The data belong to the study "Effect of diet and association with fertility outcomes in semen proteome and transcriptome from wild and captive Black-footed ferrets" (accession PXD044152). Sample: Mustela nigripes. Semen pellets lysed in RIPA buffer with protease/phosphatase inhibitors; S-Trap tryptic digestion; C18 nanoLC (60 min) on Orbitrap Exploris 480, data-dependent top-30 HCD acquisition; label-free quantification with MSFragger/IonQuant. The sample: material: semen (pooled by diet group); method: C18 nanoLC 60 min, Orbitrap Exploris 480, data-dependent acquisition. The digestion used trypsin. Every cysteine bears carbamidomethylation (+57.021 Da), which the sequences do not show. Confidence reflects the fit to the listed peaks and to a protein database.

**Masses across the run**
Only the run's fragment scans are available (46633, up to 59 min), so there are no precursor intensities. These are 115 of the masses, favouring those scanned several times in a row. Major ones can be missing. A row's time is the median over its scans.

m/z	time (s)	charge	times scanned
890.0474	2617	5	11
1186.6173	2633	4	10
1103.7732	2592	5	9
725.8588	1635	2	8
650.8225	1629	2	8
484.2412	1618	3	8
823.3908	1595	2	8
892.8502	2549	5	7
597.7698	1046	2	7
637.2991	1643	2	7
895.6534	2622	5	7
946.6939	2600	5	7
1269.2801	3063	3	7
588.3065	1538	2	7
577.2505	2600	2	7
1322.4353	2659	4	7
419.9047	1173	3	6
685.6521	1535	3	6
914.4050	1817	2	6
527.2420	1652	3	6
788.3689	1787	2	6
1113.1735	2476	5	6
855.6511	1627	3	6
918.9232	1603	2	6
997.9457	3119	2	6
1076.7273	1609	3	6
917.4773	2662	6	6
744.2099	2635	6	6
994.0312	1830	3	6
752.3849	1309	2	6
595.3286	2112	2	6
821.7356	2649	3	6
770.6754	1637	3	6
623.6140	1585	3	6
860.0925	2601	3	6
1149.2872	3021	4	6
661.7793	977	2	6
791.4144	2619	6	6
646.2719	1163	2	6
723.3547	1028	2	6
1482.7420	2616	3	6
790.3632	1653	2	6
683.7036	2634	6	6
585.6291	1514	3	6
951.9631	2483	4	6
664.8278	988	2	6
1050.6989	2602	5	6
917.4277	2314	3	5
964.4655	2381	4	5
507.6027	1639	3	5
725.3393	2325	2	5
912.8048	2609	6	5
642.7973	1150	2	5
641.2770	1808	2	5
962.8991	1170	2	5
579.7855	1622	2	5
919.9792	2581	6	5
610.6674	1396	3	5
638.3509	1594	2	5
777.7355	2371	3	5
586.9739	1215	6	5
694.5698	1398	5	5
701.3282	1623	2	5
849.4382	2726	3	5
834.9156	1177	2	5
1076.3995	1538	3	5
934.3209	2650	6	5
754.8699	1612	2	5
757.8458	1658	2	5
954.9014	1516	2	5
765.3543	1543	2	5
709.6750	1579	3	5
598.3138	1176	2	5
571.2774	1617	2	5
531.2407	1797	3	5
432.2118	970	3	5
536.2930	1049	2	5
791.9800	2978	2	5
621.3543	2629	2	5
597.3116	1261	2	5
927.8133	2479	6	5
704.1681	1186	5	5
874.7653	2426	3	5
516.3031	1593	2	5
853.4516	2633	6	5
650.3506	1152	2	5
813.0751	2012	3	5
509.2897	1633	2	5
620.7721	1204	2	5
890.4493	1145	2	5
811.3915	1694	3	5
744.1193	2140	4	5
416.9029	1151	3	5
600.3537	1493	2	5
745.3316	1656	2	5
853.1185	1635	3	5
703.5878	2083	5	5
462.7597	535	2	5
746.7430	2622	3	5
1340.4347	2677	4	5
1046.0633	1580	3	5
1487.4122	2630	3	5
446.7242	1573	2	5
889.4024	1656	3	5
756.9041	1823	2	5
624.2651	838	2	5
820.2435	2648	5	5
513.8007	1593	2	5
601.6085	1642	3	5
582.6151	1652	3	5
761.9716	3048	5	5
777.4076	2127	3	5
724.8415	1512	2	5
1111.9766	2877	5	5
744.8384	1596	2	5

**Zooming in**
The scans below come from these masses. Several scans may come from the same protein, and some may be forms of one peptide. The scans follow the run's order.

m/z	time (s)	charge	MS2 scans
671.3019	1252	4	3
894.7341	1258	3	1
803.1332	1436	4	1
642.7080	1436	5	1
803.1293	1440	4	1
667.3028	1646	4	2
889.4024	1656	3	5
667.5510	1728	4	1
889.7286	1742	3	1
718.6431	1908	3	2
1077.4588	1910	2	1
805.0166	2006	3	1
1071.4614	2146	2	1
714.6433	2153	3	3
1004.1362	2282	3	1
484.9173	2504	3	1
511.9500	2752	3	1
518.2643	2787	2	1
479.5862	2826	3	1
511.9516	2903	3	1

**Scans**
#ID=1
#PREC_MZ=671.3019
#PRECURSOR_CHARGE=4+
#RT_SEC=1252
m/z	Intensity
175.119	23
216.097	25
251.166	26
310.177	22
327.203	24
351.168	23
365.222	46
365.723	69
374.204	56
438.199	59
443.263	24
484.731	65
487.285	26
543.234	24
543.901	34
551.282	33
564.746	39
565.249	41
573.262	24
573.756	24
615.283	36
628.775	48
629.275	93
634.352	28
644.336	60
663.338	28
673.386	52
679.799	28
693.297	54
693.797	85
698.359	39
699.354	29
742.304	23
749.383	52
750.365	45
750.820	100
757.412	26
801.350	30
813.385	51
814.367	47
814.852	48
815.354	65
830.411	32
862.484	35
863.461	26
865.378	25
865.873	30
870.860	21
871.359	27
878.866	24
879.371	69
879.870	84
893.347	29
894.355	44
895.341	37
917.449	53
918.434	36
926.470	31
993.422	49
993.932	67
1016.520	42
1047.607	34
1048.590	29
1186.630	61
Peak annotations: 351.168 = y3, 438.199 = y4, 551.282 = y5, 698.359 = y6, 813.385 = y7, 926.470 = y8, 484.731 = b8^2, 564.746 = b9^2, 628.775 = b10^2, 693.297 = b11^2, 543.234 = b13^3, 878.866 = b14^2, 374.204 = y4-CH4SO, 487.285 = y5-CH4SO, 634.352 = y6-CH4SO, 749.383 = y7-CH4SO, 565.249 = b9^2 iso1, 693.797 = b11^2 iso1
Possible sequences:
  RPDRGEEQCQENQELDFISGM(ox)K | almost certain
Protein: A-kinase anchor protein 4 (AKAP4, A0A8U0MUB6, Mustela putorius)

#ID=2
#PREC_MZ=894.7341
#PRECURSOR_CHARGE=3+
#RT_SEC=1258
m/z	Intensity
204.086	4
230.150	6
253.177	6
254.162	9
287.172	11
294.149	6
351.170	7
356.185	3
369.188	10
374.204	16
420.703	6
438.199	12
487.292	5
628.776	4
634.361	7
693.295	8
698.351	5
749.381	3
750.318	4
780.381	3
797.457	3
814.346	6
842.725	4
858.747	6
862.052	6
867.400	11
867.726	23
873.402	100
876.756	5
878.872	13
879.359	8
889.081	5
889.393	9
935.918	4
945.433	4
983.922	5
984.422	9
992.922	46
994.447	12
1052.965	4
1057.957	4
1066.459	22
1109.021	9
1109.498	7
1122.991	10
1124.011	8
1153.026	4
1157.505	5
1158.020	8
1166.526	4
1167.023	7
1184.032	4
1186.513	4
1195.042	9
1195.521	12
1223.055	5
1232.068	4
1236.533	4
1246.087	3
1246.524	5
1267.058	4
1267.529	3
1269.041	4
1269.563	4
Same neutral mass as scan 1, in a different charge state and at about the same time. Shared peaks include scan 1's b10^2, b11^2, b14^2, y3, y4 and y6.
Peak annotations: 294.149 = y2, 351.170 = y3, 438.199 = y4, 698.351 = y6, 1157.505 = y19^2, 254.162 = b2, 369.188 = b3, 356.185 = b6^2, 420.703 = b7^2, 628.776 = b10^2, 693.295 = b11^2, 750.318 = b12^2, 814.346 = b13^2, 878.872 = b14^2, 992.922 = b16^2, 1066.459 = b17^2, 1122.991 = b18^2, 1166.526 = b19^2, 1195.042 = b20^2, 230.150 = y2-CH4SO, 287.172 = y3-CH4SO, 374.204 = y4-CH4SO, 634.361 = y6-CH4SO, 749.381 = y7-CH4SO, 983.922 = b16-H2O^2, 984.422 = b16-NH3^2, 1057.957 = b17-NH3^2, 1158.020 = b19-NH3^2, 1186.513 = b20-NH3^2, 873.402 = p-CH4SO^3, 1167.023 = b19^2 iso1
Possible sequences:
  RPDRGEEQCQENQELDFISGM(ox)K | almost certain
Protein: A-kinase anchor protein 4 (AKAP4, A0A8U0MUB6, Mustela putorius)

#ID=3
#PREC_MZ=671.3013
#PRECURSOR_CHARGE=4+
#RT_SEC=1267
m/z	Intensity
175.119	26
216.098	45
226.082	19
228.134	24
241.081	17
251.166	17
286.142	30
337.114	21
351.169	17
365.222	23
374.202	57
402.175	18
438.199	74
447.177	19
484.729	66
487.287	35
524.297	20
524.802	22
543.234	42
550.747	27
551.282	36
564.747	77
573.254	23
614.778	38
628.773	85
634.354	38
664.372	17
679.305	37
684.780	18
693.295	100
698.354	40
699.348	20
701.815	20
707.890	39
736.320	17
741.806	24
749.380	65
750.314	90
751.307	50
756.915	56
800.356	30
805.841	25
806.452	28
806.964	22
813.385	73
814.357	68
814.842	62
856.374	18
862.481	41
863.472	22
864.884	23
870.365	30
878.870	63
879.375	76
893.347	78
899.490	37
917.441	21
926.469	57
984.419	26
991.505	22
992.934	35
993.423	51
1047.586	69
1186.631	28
The same precursor as scan 1 and at about the same time. Shared peaks include that scan's b13^3, b14^2, y3, y4, y5, y6, y7 and y8.
Peak annotations: 351.169 = y3, 438.199 = y4, 551.282 = y5, 698.354 = y6, 813.385 = y7, 926.469 = y8, 484.729 = b8^2, 564.747 = b9^2, 628.773 = b10^2, 693.295 = b11^2, 750.314 = b12^2, 814.357 = b13^2, 543.234 = b13^3, 878.870 = b14^2, 992.934 = b16^2, 374.202 = y4-CH4SO, 487.287 = y5-CH4SO, 634.354 = y6-CH4SO, 749.380 = y7-CH4SO, 991.505 = y9-CH4SO, 684.780 = b11-NH3^2, 741.806 = b12-NH3^2, 805.841 = b13-NH3^2, 870.365 = b14-NH3^2, 984.419 = b16-NH3^2, 879.375 = b14^2 iso1
Possible sequences:
  RPDRGEEQCQENQELDFISGM(ox)K | almost certain
Protein: A-kinase anchor protein 4 (AKAP4, A0A8U0MUB6, Mustela putorius)

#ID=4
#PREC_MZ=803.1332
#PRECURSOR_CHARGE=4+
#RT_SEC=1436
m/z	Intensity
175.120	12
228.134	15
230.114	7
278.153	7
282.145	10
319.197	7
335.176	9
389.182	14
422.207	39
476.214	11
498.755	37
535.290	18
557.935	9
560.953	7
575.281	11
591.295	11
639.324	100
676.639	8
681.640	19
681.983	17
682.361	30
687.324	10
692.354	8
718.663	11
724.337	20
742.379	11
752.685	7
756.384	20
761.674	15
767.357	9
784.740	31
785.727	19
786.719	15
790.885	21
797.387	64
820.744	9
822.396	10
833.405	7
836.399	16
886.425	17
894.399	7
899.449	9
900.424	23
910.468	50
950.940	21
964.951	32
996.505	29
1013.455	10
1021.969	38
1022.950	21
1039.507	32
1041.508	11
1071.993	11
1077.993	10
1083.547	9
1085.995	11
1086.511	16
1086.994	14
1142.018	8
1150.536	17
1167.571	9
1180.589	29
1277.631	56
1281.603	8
Peak annotations: 278.153 = y2, 335.176 = y3, 422.207 = y4, 535.290 = y5, 682.361 = y6, 797.387 = y7, 910.468 = y8, 1039.507 = y9, 1167.571 = y10, 1281.603 = y11, 230.114 = b3, 692.354 = b13^2, 756.384 = b14^2, 836.399 = b15^2, 557.935 = b15^3, 900.424 = b16^2, 964.951 = b17^2, 1021.969 = b18^2, 681.640 = b18^3, 1085.995 = b19^2, 724.337 = b19^3, 1150.536 = b20^2, 767.357 = b20^3, 575.281 = y10-H2O^2, 1013.455 = b18-NH3^2, 1142.018 = b20-NH3^2
Possible sequences:
  AASVSKRPDRGEEQCQENQELDFISGMK | almost certain
Protein: A-kinase anchor protein 4 (AKAP4, A0A8U0MUB6, Mustela putorius)
Looks chimeric with: VQGQELSPYQPPSPPAQSGFHR/3 at m/z 803.06, with 175.120 = y1, 228.134 = b2, 742.379 = b7, 899.449 = y8, 996.505 = y9, 1180.589 = y11

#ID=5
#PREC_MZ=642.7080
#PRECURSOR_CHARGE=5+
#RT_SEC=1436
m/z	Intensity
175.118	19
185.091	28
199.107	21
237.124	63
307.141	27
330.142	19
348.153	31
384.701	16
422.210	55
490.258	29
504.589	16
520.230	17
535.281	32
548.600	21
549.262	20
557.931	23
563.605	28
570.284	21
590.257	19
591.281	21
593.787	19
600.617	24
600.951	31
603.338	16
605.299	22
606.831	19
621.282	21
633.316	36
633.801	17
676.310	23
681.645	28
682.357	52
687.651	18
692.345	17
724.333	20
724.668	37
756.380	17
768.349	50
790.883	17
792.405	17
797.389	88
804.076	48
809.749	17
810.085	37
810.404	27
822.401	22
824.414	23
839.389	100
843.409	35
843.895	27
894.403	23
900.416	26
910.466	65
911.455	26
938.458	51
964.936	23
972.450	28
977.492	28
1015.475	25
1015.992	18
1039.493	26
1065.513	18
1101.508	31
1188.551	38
The same neutral mass as scan 4, at another charge and at about the same time. Recurring here: that scan's b17^2, b18^3, b19^3, y4, y5, y6, y7 and y8.
Peak annotations: 422.210 = y4, 535.281 = y5, 682.357 = y6, 797.389 = y7, 910.466 = y8, 692.345 = b13^2, 756.380 = b14^2, 504.589 = b14^3, 557.931 = b15^3, 900.416 = b16^2, 600.617 = b16^3, 964.936 = b17^2, 681.645 = b18^3, 724.333 = b19^3, 600.951 = b16^3 iso1, 724.668 = b19^3 iso1
Possible sequences:
  AASVSKRPDRGEEQCQENQELDFISGMK | highly likely
Protein: A-kinase anchor protein 4 (AKAP4, A0A8U0MUB6, Mustela putorius)

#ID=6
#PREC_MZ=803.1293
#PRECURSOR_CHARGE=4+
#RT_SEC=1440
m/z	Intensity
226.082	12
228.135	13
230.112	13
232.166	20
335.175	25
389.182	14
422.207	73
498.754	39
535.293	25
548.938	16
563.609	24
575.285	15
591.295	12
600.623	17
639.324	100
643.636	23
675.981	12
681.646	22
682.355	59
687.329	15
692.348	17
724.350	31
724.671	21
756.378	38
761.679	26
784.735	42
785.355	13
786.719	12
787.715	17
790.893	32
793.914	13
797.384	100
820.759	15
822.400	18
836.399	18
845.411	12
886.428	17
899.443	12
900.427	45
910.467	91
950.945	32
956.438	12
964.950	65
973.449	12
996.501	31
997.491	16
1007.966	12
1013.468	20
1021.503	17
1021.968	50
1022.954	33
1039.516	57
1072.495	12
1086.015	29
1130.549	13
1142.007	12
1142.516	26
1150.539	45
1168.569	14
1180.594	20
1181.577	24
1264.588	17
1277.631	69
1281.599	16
Same neutral mass as scan 5, at another charge and at about the same time. The peaks in common include that scan's b16^3, b17^2, b18^3, y4, y5, y6, y7 and y8.
Peak annotations: 335.175 = y3, 422.207 = y4, 535.293 = y5, 682.355 = y6, 797.384 = y7, 910.467 = y8, 1039.516 = y9, 1281.599 = y11, 230.112 = b3, 692.348 = b13^2, 756.378 = b14^2, 836.399 = b15^2, 900.427 = b16^2, 600.623 = b16^3, 964.950 = b17^2, 643.636 = b17^3, 1021.968 = b18^2, 681.646 = b18^3, 1086.015 = b19^2, 1150.539 = b20^2, 1264.588 = b22^2, 1021.503 = y9-H2O, 575.285 = y10-H2O^2, 956.438 = b17-NH3^2, 1013.468 = b18-NH3^2, 1142.007 = b20-NH3^2, 389.182 = internal-ISGM, 1142.516 = b20-NH3^2 iso1
Possible sequences:
  AASVSKRPDRGEEQCQENQELDFISGMK | almost certain
Protein: A-kinase anchor protein 4 (AKAP4, A0A8U0MUB6, Mustela putorius)
Looks chimeric with: VQGQELSPYQPPSPPAQSGFHR/3 at m/z 803.06, with 228.135 = b2, 899.443 = y8, 996.501 = y9, 1130.549 = b10, 1180.594 = y11, 1277.631 = y12

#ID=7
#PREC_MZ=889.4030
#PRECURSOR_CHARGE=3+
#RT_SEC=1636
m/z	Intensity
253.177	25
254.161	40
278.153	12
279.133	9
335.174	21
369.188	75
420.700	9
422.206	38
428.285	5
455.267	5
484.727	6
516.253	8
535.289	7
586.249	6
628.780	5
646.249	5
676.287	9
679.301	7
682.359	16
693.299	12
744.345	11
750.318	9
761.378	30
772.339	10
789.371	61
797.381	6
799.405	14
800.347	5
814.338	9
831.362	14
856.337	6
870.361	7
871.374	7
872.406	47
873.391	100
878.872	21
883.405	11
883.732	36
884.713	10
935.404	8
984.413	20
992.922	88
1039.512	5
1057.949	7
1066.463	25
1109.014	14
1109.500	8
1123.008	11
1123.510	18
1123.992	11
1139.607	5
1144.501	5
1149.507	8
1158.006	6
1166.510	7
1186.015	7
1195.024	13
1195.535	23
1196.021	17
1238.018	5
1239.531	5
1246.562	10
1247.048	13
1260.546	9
Compared with scan 3, the neutral mass is about 15.99 Da lighter. Recurring here: that scan's b8^2, b10^2, b11^2, b12^2, b14^2 and b16^2. Moved by the same mass: that scan's y3 to 335.174, y4 to 422.206, y5 to 535.289, y6 to 682.359, y7 to 797.381.
Peak annotations: 278.153 = y2, 335.174 = y3, 422.206 = y4, 535.289 = y5, 682.359 = y6, 797.381 = y7, 1039.512 = y9, 1149.507 = y19^2, 254.161 = b2, 369.188 = b3, 420.700 = b7^2, 484.727 = b8^2, 628.780 = b10^2, 693.299 = b11^2, 750.318 = b12^2, 814.338 = b13^2, 878.872 = b14^2, 935.404 = b15^2, 992.922 = b16^2, 1066.463 = b17^2, 1123.008 = b18^2, 1166.510 = b19^2, 1195.024 = b20^2, 1260.546 = b21^2, 870.361 = b14-NH3^2, 984.413 = b16-NH3^2, 1057.949 = b17-NH3^2, 1158.006 = b19-NH3^2, 1186.015 = b20-H2O^2, 883.405 = p-H2O^3, 883.732 = p-NH3^3, 1123.510 = b18^2 iso1, 1195.535 = b20^2 iso1
Possible sequences:
  RPDRGEEQCQENQELDFISGMK | almost certain
Protein: A-kinase anchor protein 4 (AKAP4, A0A8U0MUB6, Mustela putorius)

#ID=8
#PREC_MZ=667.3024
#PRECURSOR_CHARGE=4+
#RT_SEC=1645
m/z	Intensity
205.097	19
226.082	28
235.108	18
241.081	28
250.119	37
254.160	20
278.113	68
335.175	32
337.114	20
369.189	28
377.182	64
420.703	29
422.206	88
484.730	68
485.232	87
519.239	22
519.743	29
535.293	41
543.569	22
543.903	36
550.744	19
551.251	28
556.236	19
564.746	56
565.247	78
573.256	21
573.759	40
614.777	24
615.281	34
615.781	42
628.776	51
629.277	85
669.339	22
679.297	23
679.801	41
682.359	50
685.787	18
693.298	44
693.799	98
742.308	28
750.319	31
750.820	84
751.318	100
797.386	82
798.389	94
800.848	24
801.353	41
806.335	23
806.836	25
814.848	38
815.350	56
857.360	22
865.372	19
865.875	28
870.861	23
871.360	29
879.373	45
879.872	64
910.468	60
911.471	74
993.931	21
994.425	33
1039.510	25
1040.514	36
Same neutral mass as scan 7, at another charge and at about the same time. Recurring here: scan 7's b11^2, b12^2, y3, y4, y5, y6, y7 and y9.
Peak annotations: 335.175 = y3, 422.206 = y4, 535.293 = y5, 682.359 = y6, 797.386 = y7, 910.468 = y8, 1039.510 = y9, 254.160 = b2, 369.189 = b3, 420.703 = b7^2, 484.730 = b8^2, 564.746 = b9^2, 628.776 = b10^2, 693.298 = b11^2, 750.319 = b12^2, 556.236 = b9-NH3^2, 485.232 = internal-NQEL, 565.247 = b9^2 iso1
Possible sequences:
  RPDRGEEQCQENQELDFISGMK | almost certain
Protein: A-kinase anchor protein 4 (AKAP4, A0A8U0MUB6, Mustela putorius)

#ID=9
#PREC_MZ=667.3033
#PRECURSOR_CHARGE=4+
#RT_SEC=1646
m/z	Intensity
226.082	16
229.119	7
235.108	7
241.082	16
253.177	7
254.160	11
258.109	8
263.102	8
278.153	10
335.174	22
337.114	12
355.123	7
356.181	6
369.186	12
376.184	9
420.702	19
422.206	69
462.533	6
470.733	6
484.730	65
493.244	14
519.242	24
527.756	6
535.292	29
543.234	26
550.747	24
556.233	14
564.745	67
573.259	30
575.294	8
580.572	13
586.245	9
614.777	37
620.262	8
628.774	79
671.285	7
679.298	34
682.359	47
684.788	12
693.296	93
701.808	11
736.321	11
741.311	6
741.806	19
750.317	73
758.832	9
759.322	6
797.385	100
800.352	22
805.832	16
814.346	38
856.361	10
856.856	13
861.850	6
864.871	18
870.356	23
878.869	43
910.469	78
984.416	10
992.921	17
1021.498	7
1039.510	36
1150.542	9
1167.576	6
The same neutral mass as scan 7, in a different charge state and at about the same time. Recurring here: scan 7's b16^2, y2, y3, y4, y5, y6, y7 and y9.
Peak annotations: 278.153 = y2, 335.174 = y3, 422.206 = y4, 535.292 = y5, 682.359 = y6, 797.385 = y7, 910.469 = y8, 1039.510 = y9, 1167.576 = y10, 254.160 = b2, 369.186 = b3, 356.181 = b6^2, 420.702 = b7^2, 484.730 = b8^2, 564.745 = b9^2, 628.774 = b10^2, 693.296 = b11^2, 462.533 = b11^3, 750.317 = b12^2, 814.346 = b13^2, 543.234 = b13^3, 878.869 = b14^2, 586.245 = b14^3, 992.921 = b16^2, 1021.498 = y9-H2O, 1150.542 = y10-NH3, 556.233 = b9-NH3^2, 620.262 = b10-NH3^2, 684.788 = b11-NH3^2, 741.311 = b12-H2O^2, 741.806 = b12-NH3^2, 805.832 = b13-NH3^2, 870.356 = b14-NH3^2, 984.416 = b16-NH3^2, 229.119 = internal-LD, 235.108 = internal-DF-CO, 258.109 = internal-EQ, 263.102 = internal-DF, 376.184 = internal-LDF
Possible sequences:
  RPDRGEEQCQENQELDFISGMK | almost certain
Protein: A-kinase anchor protein 4 (AKAP4, A0A8U0MUB6, Mustela putorius)

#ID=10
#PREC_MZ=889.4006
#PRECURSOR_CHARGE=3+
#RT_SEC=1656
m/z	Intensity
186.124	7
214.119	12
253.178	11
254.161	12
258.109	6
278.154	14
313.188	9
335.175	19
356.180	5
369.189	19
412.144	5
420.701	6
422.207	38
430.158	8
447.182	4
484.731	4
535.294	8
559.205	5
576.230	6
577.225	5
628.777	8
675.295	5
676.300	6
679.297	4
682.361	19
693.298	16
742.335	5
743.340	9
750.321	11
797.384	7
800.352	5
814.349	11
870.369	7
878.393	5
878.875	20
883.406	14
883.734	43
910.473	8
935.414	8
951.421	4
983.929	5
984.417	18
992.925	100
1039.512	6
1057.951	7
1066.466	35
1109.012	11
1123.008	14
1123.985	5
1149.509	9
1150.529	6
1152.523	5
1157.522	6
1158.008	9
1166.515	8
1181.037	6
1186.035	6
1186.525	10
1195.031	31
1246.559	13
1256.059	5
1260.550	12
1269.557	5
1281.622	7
Same neutral mass as scan 8, at another charge and at about the same time. Shared peaks include that scan's b12^2, y3, y4, y5, y6, y7, y8 and y9.
Peak annotations: 278.154 = y2, 335.175 = y3, 422.207 = y4, 535.294 = y5, 682.361 = y6, 797.384 = y7, 910.473 = y8, 1039.512 = y9, 1281.622 = y11, 1149.509 = y19^2, 254.161 = b2, 369.189 = b3, 356.180 = b6^2, 420.701 = b7^2, 484.731 = b8^2, 628.777 = b10^2, 693.298 = b11^2, 750.321 = b12^2, 814.349 = b13^2, 878.875 = b14^2, 935.414 = b15^2, 992.925 = b16^2, 1066.466 = b17^2, 1123.008 = b18^2, 1166.515 = b19^2, 1195.031 = b20^2, 1260.550 = b21^2, 1246.559 = y21-H2O^2, 951.421 = b8-NH3, 983.929 = b16-H2O^2, 984.417 = b16-NH3^2, 1057.951 = b17-NH3^2, 1157.522 = b19-H2O^2, 1158.008 = b19-NH3^2, 1186.035 = b20-H2O^2, 1186.525 = b20-NH3^2, 883.406 = p-H2O^3, 883.734 = p-NH3^3, 258.109 = internal-EQ
Possible sequences:
  RPDRGEEQCQENQELDFISGMK | almost certain
Protein: A-kinase anchor protein 4 (AKAP4, A0A8U0MUB6, Mustela putorius)

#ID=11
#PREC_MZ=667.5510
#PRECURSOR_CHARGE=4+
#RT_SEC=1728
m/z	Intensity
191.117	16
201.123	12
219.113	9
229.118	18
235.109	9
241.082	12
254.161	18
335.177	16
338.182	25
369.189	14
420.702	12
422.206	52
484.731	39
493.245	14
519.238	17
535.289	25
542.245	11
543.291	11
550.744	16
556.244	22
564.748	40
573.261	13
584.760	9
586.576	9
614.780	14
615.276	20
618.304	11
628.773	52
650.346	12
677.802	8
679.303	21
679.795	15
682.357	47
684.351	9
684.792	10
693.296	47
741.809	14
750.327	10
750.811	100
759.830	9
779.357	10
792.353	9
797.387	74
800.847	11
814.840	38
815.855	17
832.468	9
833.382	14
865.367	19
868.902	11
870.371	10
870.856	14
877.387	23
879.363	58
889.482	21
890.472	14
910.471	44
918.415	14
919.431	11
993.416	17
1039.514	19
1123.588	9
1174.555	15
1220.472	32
Relative to scan 7, this peptide measures about 0.99 Da heavier. The peaks in common include that scan's b10^2, b11^2, y3, y4, y5, y6, y7 and y9. Shifted by that mass, divided by the ion's charge: that scan's b12^2 to 750.811, b13^2 to 814.840, b14^2 to 879.363, b16^2 to 993.416.
Peak annotations: 335.177 = y3, 422.206 = y4, 535.289 = y5, 682.357 = y6, 797.387 = y7, 910.471 = y8, 1039.514 = y9, 254.161 = b2, 369.189 = b3, 420.702 = b7^2, 484.731 = b8^2, 564.748 = b9^2, 628.773 = b10^2, 693.296 = b11^2, 750.811 = b12^2, 814.840 = b13^2, 879.363 = b14^2, 586.576 = b14^3, 993.416 = b16^2, 741.809 = b12-H2O^2, 870.856 = b14-NH3^2, 201.123 = internal-IS, 229.118 = internal-LD
Possible sequences:
  RPDRGEEQCQEN(deam)QELDFISGMK | almost certain
Protein: A-kinase anchor protein 4 (AKAP4, A0A8U0MUB6, Mustela putorius)

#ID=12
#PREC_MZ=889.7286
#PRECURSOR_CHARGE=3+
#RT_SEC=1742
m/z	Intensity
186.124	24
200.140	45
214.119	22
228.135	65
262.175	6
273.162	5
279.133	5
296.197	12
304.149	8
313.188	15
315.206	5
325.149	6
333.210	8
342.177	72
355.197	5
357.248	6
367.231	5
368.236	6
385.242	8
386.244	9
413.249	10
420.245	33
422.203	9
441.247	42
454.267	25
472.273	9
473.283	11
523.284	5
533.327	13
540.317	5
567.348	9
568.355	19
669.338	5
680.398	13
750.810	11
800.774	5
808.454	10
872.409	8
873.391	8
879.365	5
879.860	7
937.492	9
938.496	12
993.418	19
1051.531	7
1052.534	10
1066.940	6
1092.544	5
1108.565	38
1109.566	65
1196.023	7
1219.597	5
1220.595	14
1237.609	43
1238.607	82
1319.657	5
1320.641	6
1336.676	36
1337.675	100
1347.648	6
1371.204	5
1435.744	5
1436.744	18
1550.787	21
Peak annotations: 422.203 = y4, 750.810 = b12^2, 879.365 = b14^2, 993.418 = b16^2, 1066.940 = b17^2, 879.860 = b14^2 iso1
Possible sequences:
  RPDRGEEQCQEN(deam)QELDFISGMK | about even
  RPDRGEEQCQ(deam)ENQELDFISGMK | less likely
These differ only in where the modification sits.
Protein: A-kinase anchor protein 4 (AKAP4, A0A8U0MUB6, Mustela putorius), if the peptide is right

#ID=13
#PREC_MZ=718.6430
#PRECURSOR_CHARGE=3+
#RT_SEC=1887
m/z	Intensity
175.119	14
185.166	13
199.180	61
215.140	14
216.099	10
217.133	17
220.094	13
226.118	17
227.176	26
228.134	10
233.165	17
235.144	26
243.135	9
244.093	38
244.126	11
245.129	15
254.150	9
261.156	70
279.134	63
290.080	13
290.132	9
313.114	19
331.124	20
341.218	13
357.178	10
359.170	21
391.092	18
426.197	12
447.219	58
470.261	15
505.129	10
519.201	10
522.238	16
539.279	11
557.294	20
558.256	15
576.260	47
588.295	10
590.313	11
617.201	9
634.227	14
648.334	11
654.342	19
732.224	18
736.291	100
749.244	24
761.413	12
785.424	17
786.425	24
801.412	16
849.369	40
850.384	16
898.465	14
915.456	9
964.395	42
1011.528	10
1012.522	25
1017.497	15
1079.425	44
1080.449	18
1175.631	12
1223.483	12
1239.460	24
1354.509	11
Peak annotations: 261.156 = y2, 447.219 = y4, 576.260 = y5, 736.291 = y6, 849.369 = y7, 964.395 = y8, 1079.425 = y9, 1239.460 = y10, 227.176 = b2, 341.218 = b3, 470.261 = b4, 557.294 = b5, 654.342 = b6, 801.412 = b7, 915.456 = b8, 244.126 = y2-NH3, 558.256 = y5-H2O, 539.279 = b5-H2O, 199.180 = a2, 216.099 = internal-NE-CO, 217.133 = internal-PF-CO, 228.134 = internal-LN, 244.093 = internal-NE, 245.129 = internal-PF, 290.080 = internal-CE, 313.114 = internal-NES-H2O, 331.124 = internal-NES, 357.178 = internal-LNE, 359.170 = internal-PFN, 391.092 = internal-CDD, 519.201 = internal-PFNC, 634.227 = internal-PFNCD
Possible sequences:
  LLNESPFNCDDLCEGENK | almost certain
Protein: A-kinase anchor protein 4 (AKAP4, A0A8U0MUB6, Mustela putorius)

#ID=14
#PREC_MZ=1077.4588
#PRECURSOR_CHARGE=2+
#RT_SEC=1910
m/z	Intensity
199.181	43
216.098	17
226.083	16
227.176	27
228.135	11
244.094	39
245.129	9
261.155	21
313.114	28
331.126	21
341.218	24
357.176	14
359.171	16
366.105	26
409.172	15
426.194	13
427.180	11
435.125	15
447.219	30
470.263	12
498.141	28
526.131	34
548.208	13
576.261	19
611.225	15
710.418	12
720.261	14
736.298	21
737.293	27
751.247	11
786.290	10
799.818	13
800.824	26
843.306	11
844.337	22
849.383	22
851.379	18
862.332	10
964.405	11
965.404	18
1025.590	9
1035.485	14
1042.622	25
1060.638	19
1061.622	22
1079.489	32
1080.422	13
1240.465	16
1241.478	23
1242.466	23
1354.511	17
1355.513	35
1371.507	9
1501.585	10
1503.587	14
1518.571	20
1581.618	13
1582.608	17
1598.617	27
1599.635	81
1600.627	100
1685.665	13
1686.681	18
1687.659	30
The same neutral mass as scan 13, at another charge and at about the same time. The peaks in common include scan 13's b3, b4, y2, y4, y5, y6, y7 and y8.
Peak annotations: 261.155 = y2, 447.219 = y4, 576.261 = y5, 736.298 = y6, 849.383 = y7, 964.405 = y8, 227.176 = b2, 341.218 = b3, 470.263 = b4, 611.225 = y10-H2O^2, 199.181 = a2
Possible sequences:
  LLNESPFNCDDLCEGENK | almost certain
Protein: A-kinase anchor protein 4 (AKAP4, A0A8U0MUB6, Mustela putorius)

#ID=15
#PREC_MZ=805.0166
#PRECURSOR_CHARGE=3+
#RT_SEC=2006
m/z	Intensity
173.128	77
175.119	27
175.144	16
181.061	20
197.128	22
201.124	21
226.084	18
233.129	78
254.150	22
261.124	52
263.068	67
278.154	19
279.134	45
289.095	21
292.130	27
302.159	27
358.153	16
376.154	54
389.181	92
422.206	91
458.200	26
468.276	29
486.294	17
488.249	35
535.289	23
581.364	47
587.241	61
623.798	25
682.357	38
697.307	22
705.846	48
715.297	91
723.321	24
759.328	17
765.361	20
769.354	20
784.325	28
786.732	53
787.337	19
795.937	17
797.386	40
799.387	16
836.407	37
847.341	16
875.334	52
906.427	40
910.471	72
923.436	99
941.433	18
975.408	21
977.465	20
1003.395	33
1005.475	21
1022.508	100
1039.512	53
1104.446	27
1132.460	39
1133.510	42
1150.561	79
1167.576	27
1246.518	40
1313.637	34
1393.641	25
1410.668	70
Against scan 10, this peptide measures about 253.15 Da lighter. Shared peaks include scan 10's y2, y4, y5, y6, y7, y8 and y9. Moved by the same mass, divided by the ion's charge: that scan's b8^2 to 358.153 (b6^2 here).
Peak annotations: 278.154 = y2, 422.206 = y4, 535.289 = y5, 682.357 = y6, 797.386 = y7, 910.471 = y8, 1039.512 = y9, 1167.576 = y10, 1410.668 = y12, 458.200 = b4, 587.241 = b5, 715.297 = b6, 358.153 = b6^2, 875.334 = b7, 1003.395 = b8, 261.124 = y2-NH3, 1150.561 = y10-NH3, 1393.641 = y12-NH3, 697.307 = y12-NH3^2, 847.341 = a7
Possible sequences:
  DRGEEQCQENQELDFISGMK | almost certain
Protein: A-kinase anchor protein 4 (AKAP4, A0A8U0MUB6, Mustela putorius)

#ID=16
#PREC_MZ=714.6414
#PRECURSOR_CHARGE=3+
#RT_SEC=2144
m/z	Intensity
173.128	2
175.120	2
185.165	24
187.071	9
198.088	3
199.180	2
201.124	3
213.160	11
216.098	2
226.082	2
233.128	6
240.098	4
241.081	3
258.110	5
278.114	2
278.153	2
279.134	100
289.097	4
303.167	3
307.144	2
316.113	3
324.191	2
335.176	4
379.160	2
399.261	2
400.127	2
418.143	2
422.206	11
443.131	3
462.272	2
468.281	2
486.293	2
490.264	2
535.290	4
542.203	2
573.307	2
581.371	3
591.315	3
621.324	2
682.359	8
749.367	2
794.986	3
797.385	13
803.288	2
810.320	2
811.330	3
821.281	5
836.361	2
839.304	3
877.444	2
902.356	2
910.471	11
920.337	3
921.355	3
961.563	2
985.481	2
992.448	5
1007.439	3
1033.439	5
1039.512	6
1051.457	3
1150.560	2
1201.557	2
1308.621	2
Relative to scan 15, this peptide measures about 271.13 Da lighter. The peaks in common include that scan's y2, y4, y5, y6, y7, y8 and y9. Moved by the same mass: that scan's b4 to 187.071 (b2 here), b5 to 316.113 (b3 here).
Peak annotations: 278.153 = y2, 335.176 = y3, 422.206 = y4, 535.290 = y5, 682.359 = y6, 797.385 = y7, 910.471 = y8, 1039.512 = y9, 187.071 = b2, 316.113 = b3
Possible sequences:
  GEEQCQENQELDFISGMK | almost certain
Protein: A-kinase anchor protein 4 (AKAP4, A0A8U0MUB6, Mustela putorius)

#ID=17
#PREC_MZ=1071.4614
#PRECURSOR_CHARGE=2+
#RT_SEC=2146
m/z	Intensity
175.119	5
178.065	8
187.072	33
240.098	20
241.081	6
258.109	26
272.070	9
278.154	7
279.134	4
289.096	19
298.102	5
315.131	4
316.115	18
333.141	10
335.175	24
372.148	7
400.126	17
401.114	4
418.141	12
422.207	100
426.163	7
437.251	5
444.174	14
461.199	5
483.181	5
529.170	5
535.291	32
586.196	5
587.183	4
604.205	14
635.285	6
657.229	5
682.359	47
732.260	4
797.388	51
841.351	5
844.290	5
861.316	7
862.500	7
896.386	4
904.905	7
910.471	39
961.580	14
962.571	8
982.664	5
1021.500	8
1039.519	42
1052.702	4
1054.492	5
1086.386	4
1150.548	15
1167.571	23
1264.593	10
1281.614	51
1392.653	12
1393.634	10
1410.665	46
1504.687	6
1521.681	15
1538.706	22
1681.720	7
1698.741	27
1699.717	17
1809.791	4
Same neutral mass as scan 16, in a different charge state and at about the same time. Recurring here: that scan's y2, y3, y4, y5, y6, y7, y8 and y9.
Peak annotations: 278.154 = y2, 335.175 = y3, 422.207 = y4, 535.291 = y5, 682.359 = y6, 797.388 = y7, 910.471 = y8, 1039.519 = y9, 1167.571 = y10, 1281.614 = y11, 1410.665 = y12, 1538.706 = y13, 1698.741 = y14, 187.072 = b2, 316.115 = b3, 444.174 = b4, 604.205 = b5, 732.260 = b6, 861.316 = b7, 1021.500 = y9-H2O, 1150.548 = y10-NH3, 1264.593 = y11-NH3, 1392.653 = y12-H2O, 1393.634 = y12-NH3, 1521.681 = y13-NH3, 1681.720 = y14-NH3, 1809.791 = y15-NH3, 904.905 = y15-H2O^2, 298.102 = b3-H2O, 426.163 = b4-H2O, 586.196 = b5-H2O, 587.183 = b5-NH3, 1086.386 = b9-NH3, 240.098 = internal-EQ-H2O, 258.109 = internal-EQ, 289.096 = internal-QC, 400.126 = internal-EQC-H2O, 418.141 = internal-EQC
Possible sequences:
  GEEQCQENQELDFISGMK | almost certain
Protein: A-kinase anchor protein 4 (AKAP4, A0A8U0MUB6, Mustela putorius)

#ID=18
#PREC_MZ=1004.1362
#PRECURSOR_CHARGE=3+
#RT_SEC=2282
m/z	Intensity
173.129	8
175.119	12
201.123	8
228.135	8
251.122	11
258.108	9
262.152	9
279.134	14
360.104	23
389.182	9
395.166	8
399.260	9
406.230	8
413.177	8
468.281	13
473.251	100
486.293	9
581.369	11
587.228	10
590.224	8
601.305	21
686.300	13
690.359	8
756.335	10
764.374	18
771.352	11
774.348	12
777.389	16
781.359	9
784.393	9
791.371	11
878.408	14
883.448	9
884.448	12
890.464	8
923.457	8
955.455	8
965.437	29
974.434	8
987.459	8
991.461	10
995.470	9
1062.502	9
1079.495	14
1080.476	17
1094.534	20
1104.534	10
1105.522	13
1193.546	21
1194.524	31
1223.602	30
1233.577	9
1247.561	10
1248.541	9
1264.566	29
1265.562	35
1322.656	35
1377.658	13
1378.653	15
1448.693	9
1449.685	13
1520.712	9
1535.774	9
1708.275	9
Peak annotations: 175.119 = y1, 262.152 = y2, 473.251 = y5, 601.305 = y6, 764.374 = y7, 878.408 = y8, 965.437 = y9, 1079.495 = y10, 1193.546 = y11, 1264.566 = y12, 1377.658 = y13, 1448.693 = y14, 791.371 = b8, 991.461 = b10, 1104.534 = b11, 1233.577 = b12, 1247.561 = y12-NH3, 590.224 = b6-NH3, 774.348 = b8-NH3, 974.434 = b10-NH3, 389.182 = internal-YQP, 1265.562 = y12 iso1, 1378.653 = y13 iso1, 1449.685 = y14 iso1
Possible sequences:
  YSNNGAALAELEEQAALANNSNYQPGGSR selected as M+1 | more likely than not
  YSNNGAALAELEEQAALANN(deam)SNYQPGGSR | less likely
  YSNNGAALAELEEQAALAN(deam)NSNYQPGGSR | less likely
Deamidation and a 13C precursor both add about 1 Da.
Protein: A-kinase anchor protein 4 (AKAP4, A0A8U0MUB6, Mustela putorius)

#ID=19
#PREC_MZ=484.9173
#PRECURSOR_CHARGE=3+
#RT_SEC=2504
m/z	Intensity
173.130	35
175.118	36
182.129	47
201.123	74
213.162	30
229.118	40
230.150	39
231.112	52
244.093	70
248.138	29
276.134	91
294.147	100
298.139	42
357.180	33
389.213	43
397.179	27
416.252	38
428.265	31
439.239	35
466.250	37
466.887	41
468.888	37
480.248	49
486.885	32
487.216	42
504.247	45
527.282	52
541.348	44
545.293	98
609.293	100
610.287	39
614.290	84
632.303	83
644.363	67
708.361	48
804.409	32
Peak annotations: 294.147 = y2, 480.248 = y4, 609.293 = y5, 708.361 = y6, 276.134 = b2, 389.213 = b3, 504.247 = b4, 632.303 = b5, 230.150 = y2-CH4SO, 416.252 = y4-CH4SO, 545.293 = y5-CH4SO, 644.363 = y6-CH4SO, 804.409 = y7-NH3, 466.250 = y8-H2O^2, 487.216 = b4-NH3, 614.290 = b5-H2O, 248.138 = a2, 201.123 = internal-ID-CO, 229.118 = internal-ID, 244.093 = internal-DQ, 357.180 = internal-IDQ
Possible sequences:
  QFIDQLVESVM(ox)K | almost certain
Protein: A-kinase anchor protein 4 (AKAP4, A0A8U0MUB6, Mustela putorius)

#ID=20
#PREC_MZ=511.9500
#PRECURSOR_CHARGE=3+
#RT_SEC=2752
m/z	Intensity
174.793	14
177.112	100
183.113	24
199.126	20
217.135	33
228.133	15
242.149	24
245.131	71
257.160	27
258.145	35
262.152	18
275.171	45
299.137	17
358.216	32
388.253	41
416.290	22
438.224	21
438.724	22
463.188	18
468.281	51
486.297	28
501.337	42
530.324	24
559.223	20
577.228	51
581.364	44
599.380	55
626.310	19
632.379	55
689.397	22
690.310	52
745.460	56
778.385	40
Peak annotations: 275.171 = y2, 388.253 = y3, 501.337 = y4, 632.379 = y5, 745.460 = y6, 463.188 = b4, 577.228 = b5, 690.310 = b6, 257.160 = y2-H2O, 258.145 = y2-NH3, 559.223 = b5-H2O, 626.310 = b6-CH4SO, 358.216 = internal-LML
Possible sequences:
  LDM(ox)SNIVLMLIQK | almost certain
Protein: A-kinase anchor protein 4 (AKAP4, A0A8U0MUB6, Mustela putorius)

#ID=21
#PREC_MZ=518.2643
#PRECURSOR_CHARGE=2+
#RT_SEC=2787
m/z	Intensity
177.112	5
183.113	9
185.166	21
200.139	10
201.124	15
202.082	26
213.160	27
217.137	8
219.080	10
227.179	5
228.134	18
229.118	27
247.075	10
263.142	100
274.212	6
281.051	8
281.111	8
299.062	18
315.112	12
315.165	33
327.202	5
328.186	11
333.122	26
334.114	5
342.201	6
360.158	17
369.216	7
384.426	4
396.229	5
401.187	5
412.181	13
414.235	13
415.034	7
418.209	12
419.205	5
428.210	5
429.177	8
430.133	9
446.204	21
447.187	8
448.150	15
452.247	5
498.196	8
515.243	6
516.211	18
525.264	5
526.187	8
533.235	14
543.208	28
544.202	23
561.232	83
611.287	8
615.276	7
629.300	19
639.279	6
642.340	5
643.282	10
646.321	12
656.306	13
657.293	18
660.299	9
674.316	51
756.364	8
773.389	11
Peak annotations: 263.142 = y2, 229.118 = b2, 360.158 = b3, 447.187 = b4, 561.232 = b5, 674.316 = b6, 773.389 = b7, 429.177 = b4-H2O, 544.202 = b5-NH3, 656.306 = b6-H2O, 657.293 = b6-NH3, 756.364 = b7-NH3, 201.124 = a2, 533.235 = a5, 646.321 = a6, 315.112 = internal-MSN-H2O, 315.165 = internal-SNI, 327.202 = internal-NIV, 333.122 = internal-MSN, 414.235 = internal-SNIV, 446.204 = internal-MSNI, 448.150 = internal-DMSN
Possible sequences:
  LDMSNIVLM | almost certain
Protein: A-kinase anchor protein 4 (AKAP4, A0A8U0MUB6, Mustela putorius)

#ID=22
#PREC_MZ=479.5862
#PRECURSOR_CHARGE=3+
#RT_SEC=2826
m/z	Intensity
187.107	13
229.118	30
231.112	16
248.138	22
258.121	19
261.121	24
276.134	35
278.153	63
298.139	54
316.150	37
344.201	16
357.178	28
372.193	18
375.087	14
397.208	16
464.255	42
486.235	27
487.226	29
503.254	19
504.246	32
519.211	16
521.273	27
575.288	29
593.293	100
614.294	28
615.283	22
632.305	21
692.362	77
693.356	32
Against scan 19, the neutral mass is about 15.99 Da lighter. Shared peaks include that scan's b2, b4 and b5. Moved by the same mass: scan 19's y2 to 278.153, y4 to 464.255, y5 to 593.293, y6 to 692.362.
Peak annotations: 278.153 = y2, 464.255 = y4, 593.293 = y5, 692.362 = y6, 276.134 = b2, 504.246 = b4, 632.305 = b5, 575.288 = y5-H2O, 258.121 = b2-H2O, 372.193 = b3-NH3, 486.235 = b4-H2O, 614.294 = b5-H2O, 615.283 = b5-NH3, 248.138 = a2, 187.107 = internal-SV, 229.118 = internal-ID, 298.139 = internal-VES-H2O, 316.150 = internal-VES, 357.178 = internal-IDQ
Possible sequences:
  QFIDQLVESVMK | almost certain
Protein: A-kinase anchor protein 4 (AKAP4, A0A8U0MUB6, Mustela putorius)

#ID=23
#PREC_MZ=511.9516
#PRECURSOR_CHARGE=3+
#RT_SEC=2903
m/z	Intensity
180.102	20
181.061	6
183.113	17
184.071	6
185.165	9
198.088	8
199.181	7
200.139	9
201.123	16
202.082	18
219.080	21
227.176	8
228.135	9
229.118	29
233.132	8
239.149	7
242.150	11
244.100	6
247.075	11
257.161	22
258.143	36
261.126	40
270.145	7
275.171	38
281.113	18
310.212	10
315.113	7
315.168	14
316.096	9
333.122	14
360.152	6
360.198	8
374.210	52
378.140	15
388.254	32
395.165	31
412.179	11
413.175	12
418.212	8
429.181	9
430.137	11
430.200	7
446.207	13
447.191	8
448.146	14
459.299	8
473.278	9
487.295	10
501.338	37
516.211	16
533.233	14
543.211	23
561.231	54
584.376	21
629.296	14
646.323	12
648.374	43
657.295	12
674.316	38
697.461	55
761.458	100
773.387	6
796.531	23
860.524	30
Same precursor as scan 20, but 3 min later. A modification may sit on another residue here, which would move the fragments between the two sites. The peaks in common include that scan's y2, y3 and y4.
Peak annotations: 275.171 = y2, 388.254 = y3, 501.338 = y4, 648.374 = y5, 761.458 = y6, 860.524 = y7, 229.118 = b2, 447.191 = b4, 561.231 = b5, 674.316 = b6, 773.387 = b7, 257.161 = y2-H2O, 258.143 = y2-NH3, 584.376 = y5-CH4SO, 697.461 = y6-CH4SO, 796.531 = y7-CH4SO, 429.181 = b4-H2O, 657.295 = b6-NH3, 201.123 = a2, 533.233 = a5, 646.323 = a6, 184.071 = internal-SN-H2O, 199.181 = internal-LI-CO, 200.139 = internal-NI-CO, 202.082 = internal-SN, 219.080 = internal-MS, 227.176 = internal-LI, 228.135 = internal-NI, 233.132 = internal-LM(ox)-CO, 242.150 = internal-IQ, 247.075 = internal-DM, 261.126 = internal-LM(ox), 315.113 = internal-MSN-H2O, 315.168 = internal-SNI, 333.122 = internal-MSN, 374.210 = internal-LM(ox)L, 446.207 = internal-MSNI, 448.146 = internal-DMSN, 473.278 = internal-IVLM(ox), 487.295 = internal-LM(ox)LI
Possible sequences:
  LDMSNIVLM(ox)LIQK | almost certain
Protein: A-kinase anchor protein 4 (AKAP4, A0A8U0MUB6, Mustela putorius)

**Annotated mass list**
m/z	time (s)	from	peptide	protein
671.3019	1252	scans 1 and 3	RPDRGEEQCQENQELDFISGM(ox)K	AKAP4
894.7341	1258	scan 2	RPDRGEEQCQENQELDFISGM(ox)K	AKAP4
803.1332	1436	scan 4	AASVSKRPDRGEEQCQENQELDFISGMK	AKAP4
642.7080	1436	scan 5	AASVSKRPDRGEEQCQENQELDFISGMK	AKAP4
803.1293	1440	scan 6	AASVSKRPDRGEEQCQENQELDFISGMK	AKAP4
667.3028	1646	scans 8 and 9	RPDRGEEQCQENQELDFISGMK	AKAP4
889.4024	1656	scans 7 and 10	RPDRGEEQCQENQELDFISGMK	AKAP4
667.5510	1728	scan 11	RPDRGEEQCQEN(deam)QELDFISGMK	AKAP4
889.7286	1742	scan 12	RPDRGEEQCQEN(deam)QELDFISGMK (only a guess)	AKAP4, if the peptide is right
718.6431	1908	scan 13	LLNESPFNCDDLCEGENK	AKAP4
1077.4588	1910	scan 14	LLNESPFNCDDLCEGENK	AKAP4
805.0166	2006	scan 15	DRGEEQCQENQELDFISGMK	AKAP4
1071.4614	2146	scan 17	GEEQCQENQELDFISGMK	AKAP4
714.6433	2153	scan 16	GEEQCQENQELDFISGMK	AKAP4
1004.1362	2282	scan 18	YSNNGAALAELEEQAALANNSNYQPGGSR selected as M+1 (uncertain)	AKAP4
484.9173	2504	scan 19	QFIDQLVESVM(ox)K	AKAP4
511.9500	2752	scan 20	LDM(ox)SNIVLMLIQK	AKAP4
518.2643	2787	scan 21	LDMSNIVLM	AKAP4
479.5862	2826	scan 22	QFIDQLVESVMK	AKAP4
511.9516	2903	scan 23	LDMSNIVLM(ox)LIQK	AKAP4

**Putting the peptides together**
- Scans 1, 2, 3, 4, 5, 6, 7, 8, 9, 10, 11, 13, 14, 15, 16, 17, 18, 19, 20, 21, 22 and 23: 9 peptides of A-kinase anchor protein 4 (AKAP4, A0A8U0MUB6, Mustela putorius). These scans cover residues 615-645, 654-681, 686-697 and 705-733 of its 847 residues. Scan 12 may belong here too.